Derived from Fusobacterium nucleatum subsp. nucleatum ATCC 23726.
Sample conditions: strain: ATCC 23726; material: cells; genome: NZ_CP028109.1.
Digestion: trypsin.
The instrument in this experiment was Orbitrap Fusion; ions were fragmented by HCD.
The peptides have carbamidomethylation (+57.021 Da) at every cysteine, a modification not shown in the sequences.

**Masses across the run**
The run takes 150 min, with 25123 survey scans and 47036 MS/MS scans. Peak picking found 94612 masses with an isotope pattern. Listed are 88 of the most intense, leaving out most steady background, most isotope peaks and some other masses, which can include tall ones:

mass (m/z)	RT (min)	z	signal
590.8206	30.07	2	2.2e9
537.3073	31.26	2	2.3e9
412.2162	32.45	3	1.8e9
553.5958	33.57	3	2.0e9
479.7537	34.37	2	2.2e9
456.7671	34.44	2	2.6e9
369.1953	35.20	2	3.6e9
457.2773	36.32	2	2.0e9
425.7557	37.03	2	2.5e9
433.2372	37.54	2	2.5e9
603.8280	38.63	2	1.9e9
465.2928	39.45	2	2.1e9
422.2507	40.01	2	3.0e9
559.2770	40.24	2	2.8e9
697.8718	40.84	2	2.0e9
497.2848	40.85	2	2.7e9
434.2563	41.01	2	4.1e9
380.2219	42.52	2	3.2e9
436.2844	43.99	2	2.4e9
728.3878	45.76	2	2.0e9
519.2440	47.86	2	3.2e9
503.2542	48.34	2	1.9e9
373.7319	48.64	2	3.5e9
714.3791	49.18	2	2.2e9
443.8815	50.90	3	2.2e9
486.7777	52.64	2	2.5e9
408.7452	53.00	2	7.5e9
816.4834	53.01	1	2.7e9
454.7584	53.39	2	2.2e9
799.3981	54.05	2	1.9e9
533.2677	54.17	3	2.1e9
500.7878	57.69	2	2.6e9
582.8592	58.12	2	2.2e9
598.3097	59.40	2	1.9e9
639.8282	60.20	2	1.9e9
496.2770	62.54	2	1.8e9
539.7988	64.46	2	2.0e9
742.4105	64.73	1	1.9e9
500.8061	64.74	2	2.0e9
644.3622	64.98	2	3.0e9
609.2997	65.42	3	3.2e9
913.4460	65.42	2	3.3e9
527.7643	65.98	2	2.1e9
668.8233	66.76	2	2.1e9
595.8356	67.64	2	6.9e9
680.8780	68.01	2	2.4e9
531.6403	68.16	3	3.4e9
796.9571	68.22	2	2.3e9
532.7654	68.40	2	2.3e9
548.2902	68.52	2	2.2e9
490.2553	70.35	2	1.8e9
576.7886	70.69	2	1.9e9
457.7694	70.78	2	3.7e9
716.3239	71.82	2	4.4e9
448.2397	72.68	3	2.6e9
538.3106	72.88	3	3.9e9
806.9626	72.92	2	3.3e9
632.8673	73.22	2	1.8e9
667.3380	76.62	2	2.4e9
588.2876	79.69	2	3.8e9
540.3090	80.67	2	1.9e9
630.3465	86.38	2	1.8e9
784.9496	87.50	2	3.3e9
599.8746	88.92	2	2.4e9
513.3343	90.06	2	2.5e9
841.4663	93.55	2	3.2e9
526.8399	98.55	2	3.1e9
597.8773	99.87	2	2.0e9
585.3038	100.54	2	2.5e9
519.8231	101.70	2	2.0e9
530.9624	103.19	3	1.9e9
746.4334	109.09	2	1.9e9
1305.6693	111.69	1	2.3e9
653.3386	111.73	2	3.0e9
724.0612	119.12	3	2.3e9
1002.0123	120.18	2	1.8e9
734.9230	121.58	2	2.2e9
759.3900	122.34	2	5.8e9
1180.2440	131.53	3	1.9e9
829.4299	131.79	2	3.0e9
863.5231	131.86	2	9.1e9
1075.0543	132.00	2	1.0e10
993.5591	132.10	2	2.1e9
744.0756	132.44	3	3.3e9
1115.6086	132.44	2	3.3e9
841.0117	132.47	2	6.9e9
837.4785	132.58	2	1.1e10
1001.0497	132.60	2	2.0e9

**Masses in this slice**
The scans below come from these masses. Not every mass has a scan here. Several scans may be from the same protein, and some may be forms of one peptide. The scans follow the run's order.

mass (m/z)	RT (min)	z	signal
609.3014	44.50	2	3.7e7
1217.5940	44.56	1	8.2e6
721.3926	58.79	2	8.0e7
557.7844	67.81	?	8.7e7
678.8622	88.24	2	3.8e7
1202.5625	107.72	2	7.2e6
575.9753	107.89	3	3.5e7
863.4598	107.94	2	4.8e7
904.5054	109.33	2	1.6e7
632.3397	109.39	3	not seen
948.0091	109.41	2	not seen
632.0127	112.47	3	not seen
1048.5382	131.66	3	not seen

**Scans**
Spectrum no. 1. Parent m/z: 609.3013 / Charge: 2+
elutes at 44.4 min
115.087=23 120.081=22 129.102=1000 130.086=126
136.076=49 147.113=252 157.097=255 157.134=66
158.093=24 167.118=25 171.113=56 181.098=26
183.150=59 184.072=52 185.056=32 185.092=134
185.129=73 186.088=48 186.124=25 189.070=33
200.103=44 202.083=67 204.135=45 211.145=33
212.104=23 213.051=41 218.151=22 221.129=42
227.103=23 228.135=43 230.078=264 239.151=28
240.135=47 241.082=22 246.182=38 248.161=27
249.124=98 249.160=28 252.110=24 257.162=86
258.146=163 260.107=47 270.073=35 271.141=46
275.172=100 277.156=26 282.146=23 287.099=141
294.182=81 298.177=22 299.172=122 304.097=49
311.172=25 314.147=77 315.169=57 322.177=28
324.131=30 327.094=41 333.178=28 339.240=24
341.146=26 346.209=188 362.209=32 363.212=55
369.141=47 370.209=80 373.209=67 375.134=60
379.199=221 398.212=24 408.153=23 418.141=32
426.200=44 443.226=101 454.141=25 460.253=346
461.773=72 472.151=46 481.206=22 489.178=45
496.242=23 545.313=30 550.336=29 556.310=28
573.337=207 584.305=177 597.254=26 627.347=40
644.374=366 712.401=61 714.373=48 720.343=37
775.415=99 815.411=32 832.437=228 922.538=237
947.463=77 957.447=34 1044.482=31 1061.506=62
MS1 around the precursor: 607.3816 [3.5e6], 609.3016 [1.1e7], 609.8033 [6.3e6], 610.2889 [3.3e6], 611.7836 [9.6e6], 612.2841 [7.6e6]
Top candidate: GVNDGMAINAQK
Confidence: almost certain, 99%
Ions assigned:
- y1+, 147.113
- y2+, 275.172
- y3+, 346.209
- y4+, 460.253
- y5+, 573.337
- y6+, 644.374
- y7+, 775.415
- y8+, 832.437
- y9+, 947.463
- y10+, 1061.506
- b2+, 157.097
- b3+, 271.141
- y1-NH3+, 130.086
- y2-H2O+, 257.162
- y2-NH3+, 258.146
- y4-NH3+, 443.226
- y5-NH3+, 556.310
- y6-NH3+, 627.347
- y8-NH3+, 815.411
- y10-NH3+, 1044.482
- b4-NH3+, 369.141
- a2+, 129.102
- int. AI-CO, 157.134
- int. NA-CO, 158.093
- int. AI, 185.129
- int. NA, 186.088
- int. GM, 189.070
- int. AQ, 200.103
- int. ND-CO, 202.083
- int. IN, 228.135
- int. ND, 230.078
- int. GMA, 260.107
- int. NDG, 287.099
- int. AIN, 299.172
- int. DGM, 304.097
- int. NAQ, 314.147
- int. AINA, 370.209
- int. DGMA, 375.134
- int. NDGM, 418.141

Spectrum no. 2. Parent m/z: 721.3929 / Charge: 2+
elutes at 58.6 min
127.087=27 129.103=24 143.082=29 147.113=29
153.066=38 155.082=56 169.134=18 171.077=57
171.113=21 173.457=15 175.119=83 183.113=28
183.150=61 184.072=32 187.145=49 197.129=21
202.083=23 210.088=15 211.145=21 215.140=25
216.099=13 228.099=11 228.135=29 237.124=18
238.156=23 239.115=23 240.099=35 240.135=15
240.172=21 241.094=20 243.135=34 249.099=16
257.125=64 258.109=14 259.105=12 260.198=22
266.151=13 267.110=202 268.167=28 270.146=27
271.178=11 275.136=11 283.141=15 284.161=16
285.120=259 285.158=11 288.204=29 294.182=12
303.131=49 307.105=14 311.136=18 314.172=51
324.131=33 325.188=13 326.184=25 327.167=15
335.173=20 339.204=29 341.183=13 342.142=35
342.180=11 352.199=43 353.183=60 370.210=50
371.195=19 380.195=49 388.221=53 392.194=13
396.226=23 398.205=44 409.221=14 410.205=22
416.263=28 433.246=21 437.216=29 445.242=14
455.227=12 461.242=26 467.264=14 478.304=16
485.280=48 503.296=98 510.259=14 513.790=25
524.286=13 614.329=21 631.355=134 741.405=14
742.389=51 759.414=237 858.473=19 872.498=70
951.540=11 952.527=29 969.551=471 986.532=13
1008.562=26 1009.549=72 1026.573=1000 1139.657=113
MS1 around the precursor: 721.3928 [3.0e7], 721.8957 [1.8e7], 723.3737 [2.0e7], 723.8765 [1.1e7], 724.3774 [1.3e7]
Top candidate: GGSTIGPIQQSQIR
Confidence: almost certain, 99%
Ions assigned:
- y1+, 175.119
- y2+, 288.204
- y3+, 416.263
- y4+, 503.296
- y5+, 631.355
- y6+, 759.414
- y7+, 872.498
- y8+, 969.551
- y8++, 485.280
- y9+, 1026.573
- y9++, 513.790
- y10+, 1139.657
- b3+, 202.083
- b4+, 303.131
- y2-NH3+, 271.178
- y5-NH3+, 614.329
- y6-H2O+, 741.405
- y6-NH3+, 742.389
- y8-H2O+, 951.540
- y8-NH3+, 952.527
- y9-H2O+, 1008.562
- y9-NH3+, 1009.549
- b3-H2O+, 184.072
- b4-H2O+, 285.120
- b5-H2O+, 398.205
- b6-H2O+, 455.227
- a4+, 275.136
- int. GP-CO, 127.087
- int. GP, 155.082
- int. IG, 171.113
- int. PI-CO, 183.150
- int. TI-CO, 187.145
- int. TI-H2O, 197.129
- int. PI, 211.145
- int. TI, 215.140
- int. QS, 216.099
- int. QQ, 257.125
- int. IGP, 268.167
- int. PIQ, 339.204
- int. IQQ, 370.210
- int. GPIQ, 396.226
- int. PIQQ, 467.264

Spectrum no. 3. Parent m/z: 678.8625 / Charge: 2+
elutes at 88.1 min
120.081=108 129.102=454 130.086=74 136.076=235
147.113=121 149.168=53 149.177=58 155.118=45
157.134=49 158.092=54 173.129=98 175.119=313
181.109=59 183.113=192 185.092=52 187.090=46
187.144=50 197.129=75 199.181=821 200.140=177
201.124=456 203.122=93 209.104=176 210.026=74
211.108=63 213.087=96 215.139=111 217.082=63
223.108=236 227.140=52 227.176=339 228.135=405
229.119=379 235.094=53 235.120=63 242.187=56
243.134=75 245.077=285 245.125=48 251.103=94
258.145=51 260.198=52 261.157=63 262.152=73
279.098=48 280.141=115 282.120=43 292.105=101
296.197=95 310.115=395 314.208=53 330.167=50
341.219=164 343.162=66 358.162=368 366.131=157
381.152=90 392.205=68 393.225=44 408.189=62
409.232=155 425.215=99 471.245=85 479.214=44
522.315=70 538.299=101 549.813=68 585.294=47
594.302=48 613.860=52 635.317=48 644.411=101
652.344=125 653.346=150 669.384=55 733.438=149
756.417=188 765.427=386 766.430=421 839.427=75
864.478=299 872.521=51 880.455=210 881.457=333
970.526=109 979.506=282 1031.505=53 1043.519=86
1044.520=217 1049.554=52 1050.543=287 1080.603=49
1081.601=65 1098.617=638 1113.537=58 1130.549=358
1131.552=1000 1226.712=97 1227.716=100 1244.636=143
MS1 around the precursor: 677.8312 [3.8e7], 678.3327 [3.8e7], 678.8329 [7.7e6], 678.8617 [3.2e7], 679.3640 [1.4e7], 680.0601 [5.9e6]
Top candidate: ILSYDLNLYSR
Confidence: almost certain, 99%
Ions assigned:
- y1+, 175.119
- y2+, 262.152
- y3+, 425.215
- y4+, 538.299
- y5+, 652.344
- y6+, 765.427
- y7+, 880.455
- y8+, 1043.519
- y9+, 1130.549
- b2+, 227.176
- b3+, 314.208
- y1-NH3+, 158.092
- y2-NH3+, 245.125
- y3-NH3+, 408.189
- y5-NH3+, 635.317
- b3-H2O+, 296.197
- a2+, 199.181
- int. LNL, 341.219
- int. DLN, 343.162
- int. SYD, 366.131
- int. LSYD, 479.214
- imm. Y, 136.076
Apparently also in the isolation window: IDEIINIKPEIDRVEIK, charge 3, m/z 679.73; its peaks: y1+ 147.113, b2+ 229.119, y2+ 260.198, b3+ 358.162, b4+ 471.245, y5+ 644.411, y7+ 872.521, y9+ 1098.617, y10+ 1226.712

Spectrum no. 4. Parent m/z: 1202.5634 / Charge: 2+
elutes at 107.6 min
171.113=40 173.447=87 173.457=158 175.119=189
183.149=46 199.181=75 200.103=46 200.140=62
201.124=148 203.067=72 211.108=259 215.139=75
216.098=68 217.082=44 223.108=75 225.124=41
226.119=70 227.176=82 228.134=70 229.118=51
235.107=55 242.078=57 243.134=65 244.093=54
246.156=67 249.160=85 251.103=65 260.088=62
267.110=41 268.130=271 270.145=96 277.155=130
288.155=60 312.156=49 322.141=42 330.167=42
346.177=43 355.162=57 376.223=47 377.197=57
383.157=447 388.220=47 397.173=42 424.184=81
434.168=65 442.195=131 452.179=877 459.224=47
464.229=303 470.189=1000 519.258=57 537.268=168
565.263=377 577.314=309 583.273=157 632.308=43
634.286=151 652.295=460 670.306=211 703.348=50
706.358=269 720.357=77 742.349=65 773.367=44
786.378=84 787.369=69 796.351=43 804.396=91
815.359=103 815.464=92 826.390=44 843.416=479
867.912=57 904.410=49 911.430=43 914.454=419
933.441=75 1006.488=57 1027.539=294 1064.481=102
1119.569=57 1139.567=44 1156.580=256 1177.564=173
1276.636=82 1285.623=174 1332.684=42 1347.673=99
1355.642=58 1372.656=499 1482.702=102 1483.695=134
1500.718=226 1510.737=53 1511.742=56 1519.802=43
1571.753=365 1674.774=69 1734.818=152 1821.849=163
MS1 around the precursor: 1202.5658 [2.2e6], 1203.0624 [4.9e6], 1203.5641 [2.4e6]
Top candidate: ELGDYTNTYAVLMETANASQGR
Confidence: highly likely, 90%
Ions assigned:
- y1+, 175.119
- y6+, 632.308
- y7+, 703.348
- y8+, 804.396
- y9+, 933.441
- y10+, 1064.481
- y11+, 1177.564
- y12+, 1276.636
- y13+, 1347.673
- y14+, 1510.737
- b2+, 243.134
- y8-NH3+, 787.369
- b2-H2O+, 225.124
- b4-H2O+, 397.173
- a2+, 215.139
- y14+ isotope, 1511.742

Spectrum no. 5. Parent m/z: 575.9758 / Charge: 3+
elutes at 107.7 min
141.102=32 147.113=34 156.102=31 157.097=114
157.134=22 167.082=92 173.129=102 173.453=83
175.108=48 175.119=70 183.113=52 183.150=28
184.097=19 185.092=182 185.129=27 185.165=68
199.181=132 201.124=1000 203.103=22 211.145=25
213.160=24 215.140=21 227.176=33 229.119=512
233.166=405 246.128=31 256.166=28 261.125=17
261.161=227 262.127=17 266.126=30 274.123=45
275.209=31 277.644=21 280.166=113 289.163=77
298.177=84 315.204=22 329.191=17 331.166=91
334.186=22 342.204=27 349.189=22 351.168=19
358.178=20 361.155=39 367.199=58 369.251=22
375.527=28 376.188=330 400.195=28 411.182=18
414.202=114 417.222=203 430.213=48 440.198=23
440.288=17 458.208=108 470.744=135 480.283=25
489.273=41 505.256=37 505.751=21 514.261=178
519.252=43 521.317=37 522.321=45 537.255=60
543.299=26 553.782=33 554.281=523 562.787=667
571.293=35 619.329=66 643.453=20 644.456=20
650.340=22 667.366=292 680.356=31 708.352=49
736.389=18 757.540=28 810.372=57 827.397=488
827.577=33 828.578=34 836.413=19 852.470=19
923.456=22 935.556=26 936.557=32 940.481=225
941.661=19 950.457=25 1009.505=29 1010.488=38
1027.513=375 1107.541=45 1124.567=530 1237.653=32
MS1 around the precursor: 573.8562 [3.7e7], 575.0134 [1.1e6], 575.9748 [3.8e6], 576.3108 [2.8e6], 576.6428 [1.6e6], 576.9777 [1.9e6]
Top candidate: DLFIIPSLCIHQNR
Confidence: almost certain, 99%
Ions assigned:
- y1+, 175.119
- y2+, 289.163
- y3+, 417.222
- y4+, 554.281
- y4++, 277.644
- y5+, 667.366
- y5++, 334.186
- y6+, 827.397
- y6++, 414.202
- y7+, 940.481
- y7++, 470.744
- y8+, 1027.513
- y8++, 514.261
- y9+, 1124.567
- y9++, 562.787
- y10+, 1237.653
- y10++, 619.329
- b2+, 229.119
- b3+, 376.188
- b4+, 489.273
- y3-NH3+, 400.195
- y4-NH3+, 537.255
- y5-NH3+, 650.340
- y6-NH3+, 810.372
- y7-NH3+, 923.456
- y8-H2O+, 1009.505
- y8-NH3+, 1010.488
- y8-H2O++, 505.256
- y8-NH3++, 505.751
- y9-NH3+, 1107.541
- y9-H2O++, 553.782
- b3-H2O+, 358.178
- a2+, 201.124
- int. PS-CO, 157.097
- int. PS-H2O, 167.082
- int. IP-CO, 183.150
- int. PS, 185.092
- int. II-CO, 199.181
- int. IP, 211.145
- int. II, 227.176
- int. LF-CO, 233.166
- int. LC-CO, 246.128
- int. LF, 261.161
- int. HQ, 266.126
- int. LC, 274.123
- int. IPS-H2O, 280.166
- int. IPS, 298.177
- int. SLC, 361.155
- int. CIH, 411.182
- int. PSLC, 458.208
- int. PSLCI, 571.293
- int. PSLCIH, 708.352

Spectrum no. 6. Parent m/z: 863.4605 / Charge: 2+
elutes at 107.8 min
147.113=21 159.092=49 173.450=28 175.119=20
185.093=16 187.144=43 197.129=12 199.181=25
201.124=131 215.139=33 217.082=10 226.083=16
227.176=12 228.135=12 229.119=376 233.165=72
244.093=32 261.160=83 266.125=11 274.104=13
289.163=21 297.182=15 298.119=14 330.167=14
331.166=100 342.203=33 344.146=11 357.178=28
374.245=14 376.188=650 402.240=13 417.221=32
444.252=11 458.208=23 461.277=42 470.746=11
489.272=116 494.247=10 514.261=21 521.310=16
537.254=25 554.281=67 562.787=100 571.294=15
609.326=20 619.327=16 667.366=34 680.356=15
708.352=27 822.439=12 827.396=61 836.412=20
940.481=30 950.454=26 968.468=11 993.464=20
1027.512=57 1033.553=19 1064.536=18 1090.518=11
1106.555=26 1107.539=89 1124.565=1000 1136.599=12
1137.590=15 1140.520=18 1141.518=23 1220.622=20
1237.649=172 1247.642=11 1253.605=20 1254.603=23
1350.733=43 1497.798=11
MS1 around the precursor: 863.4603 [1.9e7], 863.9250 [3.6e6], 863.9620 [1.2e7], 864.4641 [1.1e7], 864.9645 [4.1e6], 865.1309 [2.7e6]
Same neutral mass as scan 5, at another charge and at about the same time. The peaks in common include that scan's y7+, y7++, y8+, y8++, y9+, y9++, y10+ and y10++.
Top candidate: DLFIIPSLCIHQNR
Confidence: almost certain, 99%
Ions assigned:
- y1+, 175.119
- y2+, 289.163
- y3+, 417.221
- y4+, 554.281
- y5+, 667.366
- y6+, 827.396
- y7+, 940.481
- y7++, 470.746
- y8+, 1027.512
- y8++, 514.261
- y9+, 1124.565
- y9++, 562.787
- y10+, 1237.649
- y10++, 619.327
- y11+, 1350.733
- y12+, 1497.798
- b2+, 229.119
- b3+, 376.188
- b4+, 489.272
- y4-NH3+, 537.254
- y9-H2O+, 1106.555
- y9-NH3+, 1107.539
- y10-NH3+, 1220.622
- a2+, 201.124
- a4+, 461.277
- int. PS, 185.093
- int. II-CO, 199.181
- int. II, 227.176
- int. LF-CO, 233.165
- int. LF, 261.160
- int. HQ, 266.125
- int. LFI, 374.245
- int. PSLC, 458.208
- int. PSLCI, 571.294
- int. PSLCIH, 708.352

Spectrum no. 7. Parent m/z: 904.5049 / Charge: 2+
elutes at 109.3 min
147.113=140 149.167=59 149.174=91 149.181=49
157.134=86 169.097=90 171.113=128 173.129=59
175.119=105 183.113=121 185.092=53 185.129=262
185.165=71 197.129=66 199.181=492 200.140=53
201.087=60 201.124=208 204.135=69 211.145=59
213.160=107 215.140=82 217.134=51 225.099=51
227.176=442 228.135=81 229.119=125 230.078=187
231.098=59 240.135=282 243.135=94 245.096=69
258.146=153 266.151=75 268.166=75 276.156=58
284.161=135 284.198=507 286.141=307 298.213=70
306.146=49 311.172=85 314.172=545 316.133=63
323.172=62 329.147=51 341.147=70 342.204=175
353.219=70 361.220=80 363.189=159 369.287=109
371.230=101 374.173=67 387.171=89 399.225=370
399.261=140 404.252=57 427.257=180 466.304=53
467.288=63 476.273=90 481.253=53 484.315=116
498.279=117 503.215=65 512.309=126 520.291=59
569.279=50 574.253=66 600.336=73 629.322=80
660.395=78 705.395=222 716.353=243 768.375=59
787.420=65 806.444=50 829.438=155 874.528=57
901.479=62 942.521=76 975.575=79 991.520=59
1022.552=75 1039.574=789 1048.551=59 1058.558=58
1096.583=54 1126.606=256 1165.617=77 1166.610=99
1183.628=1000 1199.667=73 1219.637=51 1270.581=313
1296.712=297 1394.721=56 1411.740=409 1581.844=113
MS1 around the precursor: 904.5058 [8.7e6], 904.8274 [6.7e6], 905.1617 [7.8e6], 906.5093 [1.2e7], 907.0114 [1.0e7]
Top candidate: ILGIDIGSPLLSMHSVR
Confidence: highly likely, 90%
Ions assigned:
- y1+, 175.119
- y3+, 361.220
- y4+, 498.279
- y5+, 629.322
- y6+, 716.353
- y7+, 829.438
- y8+, 942.521
- y9+, 1039.574
- y9++, 520.291
- y10+, 1126.606
- y11+, 1183.628
- y12+, 1296.712
- y13+, 1411.740
- y15+, 1581.844
- b2+, 227.176
- b3+, 284.198
- b5+, 512.309
- y4-NH3+, 481.253
- y9-NH3+, 1022.552
- y11-H2O+, 1165.617
- y11-NH3+, 1166.610
- y13-NH3+, 1394.721
- a2+, 199.181
- a5+, 484.315
- int. LG, 171.113
- int. LS-CO, 173.129
- int. LS-H2O, 183.113
- int. SP, 185.092
- int. LS, 201.124
- int. PL, 211.145
- int. HS, 225.099
- int. ID, 229.119
- int. IGS-H2O, 240.135
- int. IGS, 258.146
- int. GID, 286.141
- int. IDI, 342.204
- int. LGID, 399.225

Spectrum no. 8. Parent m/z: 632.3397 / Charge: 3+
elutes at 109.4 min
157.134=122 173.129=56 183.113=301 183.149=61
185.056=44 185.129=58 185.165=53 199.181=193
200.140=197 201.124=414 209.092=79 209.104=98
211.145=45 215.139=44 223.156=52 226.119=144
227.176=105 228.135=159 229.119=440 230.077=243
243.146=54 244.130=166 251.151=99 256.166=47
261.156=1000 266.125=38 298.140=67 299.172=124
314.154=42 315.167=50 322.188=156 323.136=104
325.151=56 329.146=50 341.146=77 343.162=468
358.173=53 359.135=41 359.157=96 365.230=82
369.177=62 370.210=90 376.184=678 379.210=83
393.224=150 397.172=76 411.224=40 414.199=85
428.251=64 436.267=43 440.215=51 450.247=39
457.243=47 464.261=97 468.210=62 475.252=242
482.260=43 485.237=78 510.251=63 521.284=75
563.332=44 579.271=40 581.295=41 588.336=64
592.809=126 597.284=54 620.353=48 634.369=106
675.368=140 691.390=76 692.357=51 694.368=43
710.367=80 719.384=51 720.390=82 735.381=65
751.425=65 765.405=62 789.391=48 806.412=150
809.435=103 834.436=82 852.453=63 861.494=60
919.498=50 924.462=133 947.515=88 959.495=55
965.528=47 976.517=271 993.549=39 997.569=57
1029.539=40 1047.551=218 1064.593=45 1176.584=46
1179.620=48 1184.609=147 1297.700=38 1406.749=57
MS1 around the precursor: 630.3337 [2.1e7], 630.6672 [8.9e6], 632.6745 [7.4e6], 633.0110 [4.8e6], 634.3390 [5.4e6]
Top candidate: LDNLAALHAGLMSLVDNK
Confidence: almost certain, 99%
Ions assigned:
- y2+, 261.156
- y3+, 376.184
- y4+, 475.252
- y5+, 588.336
- y6+, 675.368
- y7+, 806.412
- y10+, 1047.551
- y11+, 1184.609
- y11++, 592.809
- y12+, 1297.700
- y14++, 720.390
- b2+, 229.119
- b3+, 343.162
- b9+, 919.498
- b10+, 976.517
- y2-H2O+, 243.146
- y2-NH3+, 244.130
- y3-H2O+, 358.173
- y3-NH3+, 359.157
- y4-H2O+, 457.243
- y10-H2O+, 1029.539
- b3-H2O+, 325.151
- b5-NH3+, 510.251
- b6-NH3+, 581.295
- b10-NH3+, 959.495
- a2+, 201.124
- a3+, 315.167
- int. LA-CO, 157.134
- int. LA, 185.129
- int. NL-CO, 200.140
- int. HA, 209.104
- int. LH-CO, 223.156
- int. NL, 228.135
- int. DN, 230.077
- int. LH, 251.151
- int. LAA, 256.166
- int. HAG, 266.125
- int. NLA, 299.172
- int. ALH, 322.188
- int. VDN, 329.146
- int. NLAA, 370.210
- int. LHAG, 379.210
- int. AALH, 393.224
- int. DNLA, 414.199

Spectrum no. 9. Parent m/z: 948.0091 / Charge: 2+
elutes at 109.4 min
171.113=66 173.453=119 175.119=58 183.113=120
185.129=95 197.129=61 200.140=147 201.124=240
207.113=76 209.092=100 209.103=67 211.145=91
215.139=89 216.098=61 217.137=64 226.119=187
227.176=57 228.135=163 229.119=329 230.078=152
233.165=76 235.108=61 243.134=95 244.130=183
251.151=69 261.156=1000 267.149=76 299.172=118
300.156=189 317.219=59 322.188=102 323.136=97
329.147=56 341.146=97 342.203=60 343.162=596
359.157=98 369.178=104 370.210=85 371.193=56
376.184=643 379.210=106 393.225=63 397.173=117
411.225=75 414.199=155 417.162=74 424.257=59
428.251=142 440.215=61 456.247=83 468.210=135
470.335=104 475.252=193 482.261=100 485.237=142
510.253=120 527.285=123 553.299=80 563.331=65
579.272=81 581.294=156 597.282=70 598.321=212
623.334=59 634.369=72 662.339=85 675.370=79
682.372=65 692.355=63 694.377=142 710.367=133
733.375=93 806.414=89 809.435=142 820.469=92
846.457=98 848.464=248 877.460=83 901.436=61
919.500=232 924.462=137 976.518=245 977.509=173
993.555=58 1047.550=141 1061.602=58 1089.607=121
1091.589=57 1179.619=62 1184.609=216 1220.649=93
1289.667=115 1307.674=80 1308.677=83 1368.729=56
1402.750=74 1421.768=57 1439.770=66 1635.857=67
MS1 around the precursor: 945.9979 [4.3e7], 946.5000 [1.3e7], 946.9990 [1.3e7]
The same neutral mass as scan 8, in a different charge state and at about the same time. The peaks in common include that scan's b10+, y2+, y3+, y4+, y6+, y7+, y10+ and y11+.
Top candidate: LDNLAALHAGLMSLVDNK
Confidence: almost certain, 99%
Ions assigned:
- y2+, 261.156
- y3+, 376.184
- y4+, 475.252
- y6+, 675.370
- y7+, 806.414
- y10+, 1047.550
- y11+, 1184.609
- y13+, 1368.729
- y14+, 1439.770
- b2+, 229.119
- b3+, 343.162
- b4+, 456.247
- b5+, 527.285
- b6+, 598.321
- b8+, 848.464
- b9+, 919.500
- b10+, 976.518
- b11+, 1089.607
- b12+, 1220.649
- b13+, 1307.674
- y2-NH3+, 244.130
- y3-NH3+, 359.157
- y14-H2O+, 1421.768
- b5-NH3+, 510.253
- b6-NH3+, 581.294
- b7-NH3+, 694.377
- b13-H2O+, 1289.667
- b14-H2O+, 1402.750
- a2+, 201.124
- a4+, 428.251
- a8+, 820.469
- int. GL, 171.113
- int. LA, 185.129
- int. NL-CO, 200.140
- int. HA, 209.103
- int. NL, 228.135
- int. DN, 230.078
- int. LH, 251.151
- int. NLA, 299.172
- int. ALH, 322.188
- int. VDN, 329.147
- int. NLAA, 370.210
- int. LHAG, 379.210
- int. AALH, 393.225
- int. DNLA, 414.199
- b13+ isotope, 1308.677

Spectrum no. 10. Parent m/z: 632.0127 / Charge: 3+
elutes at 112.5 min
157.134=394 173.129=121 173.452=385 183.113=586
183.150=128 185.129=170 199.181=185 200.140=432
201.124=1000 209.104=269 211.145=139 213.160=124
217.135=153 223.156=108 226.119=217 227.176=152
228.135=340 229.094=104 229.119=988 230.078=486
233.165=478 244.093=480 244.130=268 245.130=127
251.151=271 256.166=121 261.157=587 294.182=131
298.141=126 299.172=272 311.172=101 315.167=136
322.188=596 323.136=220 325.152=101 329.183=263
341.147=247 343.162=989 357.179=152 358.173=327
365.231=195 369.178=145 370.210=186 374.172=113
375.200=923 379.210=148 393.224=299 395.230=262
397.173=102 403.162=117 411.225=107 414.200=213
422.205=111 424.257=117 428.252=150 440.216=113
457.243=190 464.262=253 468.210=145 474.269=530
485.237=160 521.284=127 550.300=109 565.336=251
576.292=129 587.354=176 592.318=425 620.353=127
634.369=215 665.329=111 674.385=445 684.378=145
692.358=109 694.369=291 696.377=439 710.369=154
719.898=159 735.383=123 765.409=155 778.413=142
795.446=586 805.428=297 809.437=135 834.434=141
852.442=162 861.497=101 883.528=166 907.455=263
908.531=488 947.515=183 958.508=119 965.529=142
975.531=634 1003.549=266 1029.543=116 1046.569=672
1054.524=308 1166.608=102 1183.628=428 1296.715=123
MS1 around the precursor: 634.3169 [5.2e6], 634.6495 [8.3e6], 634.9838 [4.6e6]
Top candidate: LDNLAALHAGLMSLVNNK
Confidence: almost certain, 99%
Ions assigned:
- y2+, 261.157
- y3+, 375.200
- y4+, 474.269
- y5+, 587.354
- y5++, 294.182
- y6+, 674.385
- y7+, 805.428
- y9+, 975.531
- y10+, 1046.569
- y11+, 1183.628
- y11++, 592.318
- y12+, 1296.715
- y13++, 684.378
- y14++, 719.898
- b2+, 229.119
- b3+, 343.162
- y2-NH3+, 244.130
- y3-NH3+, 358.173
- y4-NH3+, 457.243
- y6-NH3++, 329.183
- y10-NH3+, 1029.543
- y11-NH3+, 1166.608
- b3-H2O+, 325.152
- b10-H2O+, 958.508
- a2+, 201.124
- a3+, 315.167
- precursor++, 947.515
- int. LA-CO, 157.134
- int. LA, 185.129
- int. NL-CO, 200.140
- int. HA, 209.104
- int. LV, 213.160
- int. LH-CO, 223.156
- int. NL, 228.135
- int. NN, 229.094
- int. DN, 230.078
- int. LH, 251.151
- int. LAA, 256.166
- int. NLA, 299.172
- int. ALH, 322.188
- int. NLAA, 370.210
- int. LHAG, 379.210
- int. AALH, 393.224
- int. DNLA, 414.200

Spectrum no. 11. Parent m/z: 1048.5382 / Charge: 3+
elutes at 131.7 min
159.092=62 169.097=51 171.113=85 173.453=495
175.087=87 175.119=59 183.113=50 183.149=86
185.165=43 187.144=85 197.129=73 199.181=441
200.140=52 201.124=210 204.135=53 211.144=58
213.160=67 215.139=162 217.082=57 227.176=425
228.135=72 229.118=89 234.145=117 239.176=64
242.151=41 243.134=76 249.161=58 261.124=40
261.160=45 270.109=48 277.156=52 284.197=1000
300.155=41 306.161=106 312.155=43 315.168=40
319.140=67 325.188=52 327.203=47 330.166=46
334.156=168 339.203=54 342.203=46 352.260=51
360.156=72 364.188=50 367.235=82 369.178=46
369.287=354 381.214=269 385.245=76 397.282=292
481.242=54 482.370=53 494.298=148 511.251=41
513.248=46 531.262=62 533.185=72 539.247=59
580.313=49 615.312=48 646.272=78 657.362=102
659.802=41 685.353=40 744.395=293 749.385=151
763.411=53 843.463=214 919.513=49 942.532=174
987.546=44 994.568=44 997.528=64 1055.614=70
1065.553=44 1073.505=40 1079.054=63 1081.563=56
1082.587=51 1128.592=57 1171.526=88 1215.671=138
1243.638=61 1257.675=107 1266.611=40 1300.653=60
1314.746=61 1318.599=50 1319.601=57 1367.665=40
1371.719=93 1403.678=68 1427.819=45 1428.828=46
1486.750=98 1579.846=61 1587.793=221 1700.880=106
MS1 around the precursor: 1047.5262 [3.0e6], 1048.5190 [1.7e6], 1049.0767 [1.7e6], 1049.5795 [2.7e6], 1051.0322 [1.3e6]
Top candidate: GFNILNTEVYGGPILSTWFDRPLSFSGR
Confidence: about even, 60%
Ions assigned:
- y1+, 175.119
- y7+, 763.411
- y8+, 919.513
- b3+, 319.140
- imm. W, 159.092
Apparently also in the isolation window: LIGIITDNSDIVVSYIFSK, charge 2, m/z 1049.08; its peaks: b2+ 227.176, y2+ 234.145, b3+ 284.197, y3+ 381.214, b4+ 397.282, y4+ 494.298, y5+ 657.362, y6+ 744.395, y7+ 843.463, y8+ 942.532, y9+ 1055.614, y11+ 1257.675, y12+ 1371.719, y13+ 1486.750, y14+ 1587.793, y15+ 1700.880

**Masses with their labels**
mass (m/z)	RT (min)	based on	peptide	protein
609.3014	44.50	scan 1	GVNDGMAINAQK	M18 family aminopeptidase (D5RDV7)
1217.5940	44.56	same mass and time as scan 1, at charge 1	GVNDGMAINAQK	M18 family aminopeptidase (D5RDV7)
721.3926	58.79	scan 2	GGSTIGPIQQSQIR	M18 family aminopeptidase (D5RDV7)
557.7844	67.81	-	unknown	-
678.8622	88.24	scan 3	ILSYDLNLYSR	M18 family aminopeptidase (D5RDV7)
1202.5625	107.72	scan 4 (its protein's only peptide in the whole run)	ELGDYTNTYAVLMETANASQGR	Succinylglutamate desuccinylase/aspartoacylase family protein (D5REH8) (rests on one peptide)
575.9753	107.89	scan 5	DLFIIPSLCIHQNR	M18 family aminopeptidase (D5RDV7)
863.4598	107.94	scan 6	DLFIIPSLCIHQNR	M18 family aminopeptidase (D5RDV7)
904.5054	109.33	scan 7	ILGIDIGSPLLSMHSVR	M18 family aminopeptidase (D5RDV7)
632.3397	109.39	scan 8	LDNLAALHAGLMSLVDNK	M18 family aminopeptidase (D5RDV7) (or a close relative)
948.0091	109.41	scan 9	LDNLAALHAGLMSLVDNK	M18 family aminopeptidase (D5RDV7) (or a close relative)
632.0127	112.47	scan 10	LDNLAALHAGLMSLVNNK	M18 family aminopeptidase (D5RDV7)
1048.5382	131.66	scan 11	GFNILNTEVYGGPILSTWFDRPLSFSGR (uncertain)	M18 family aminopeptidase (D5RDV7), if the peptide is right

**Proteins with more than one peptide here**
- Scans 1, 2, 3, 5, 6, 7, 8, 9 and 10: 7 peptides of M18 family aminopeptidase (HMPREF0397_1392, D5RDV7). These scans cover residues 149-174, 206-216, 234-251 and 378-408 of its 429 residues. 1 of the peptides could also come from a close relative. Scan 11 may belong here too.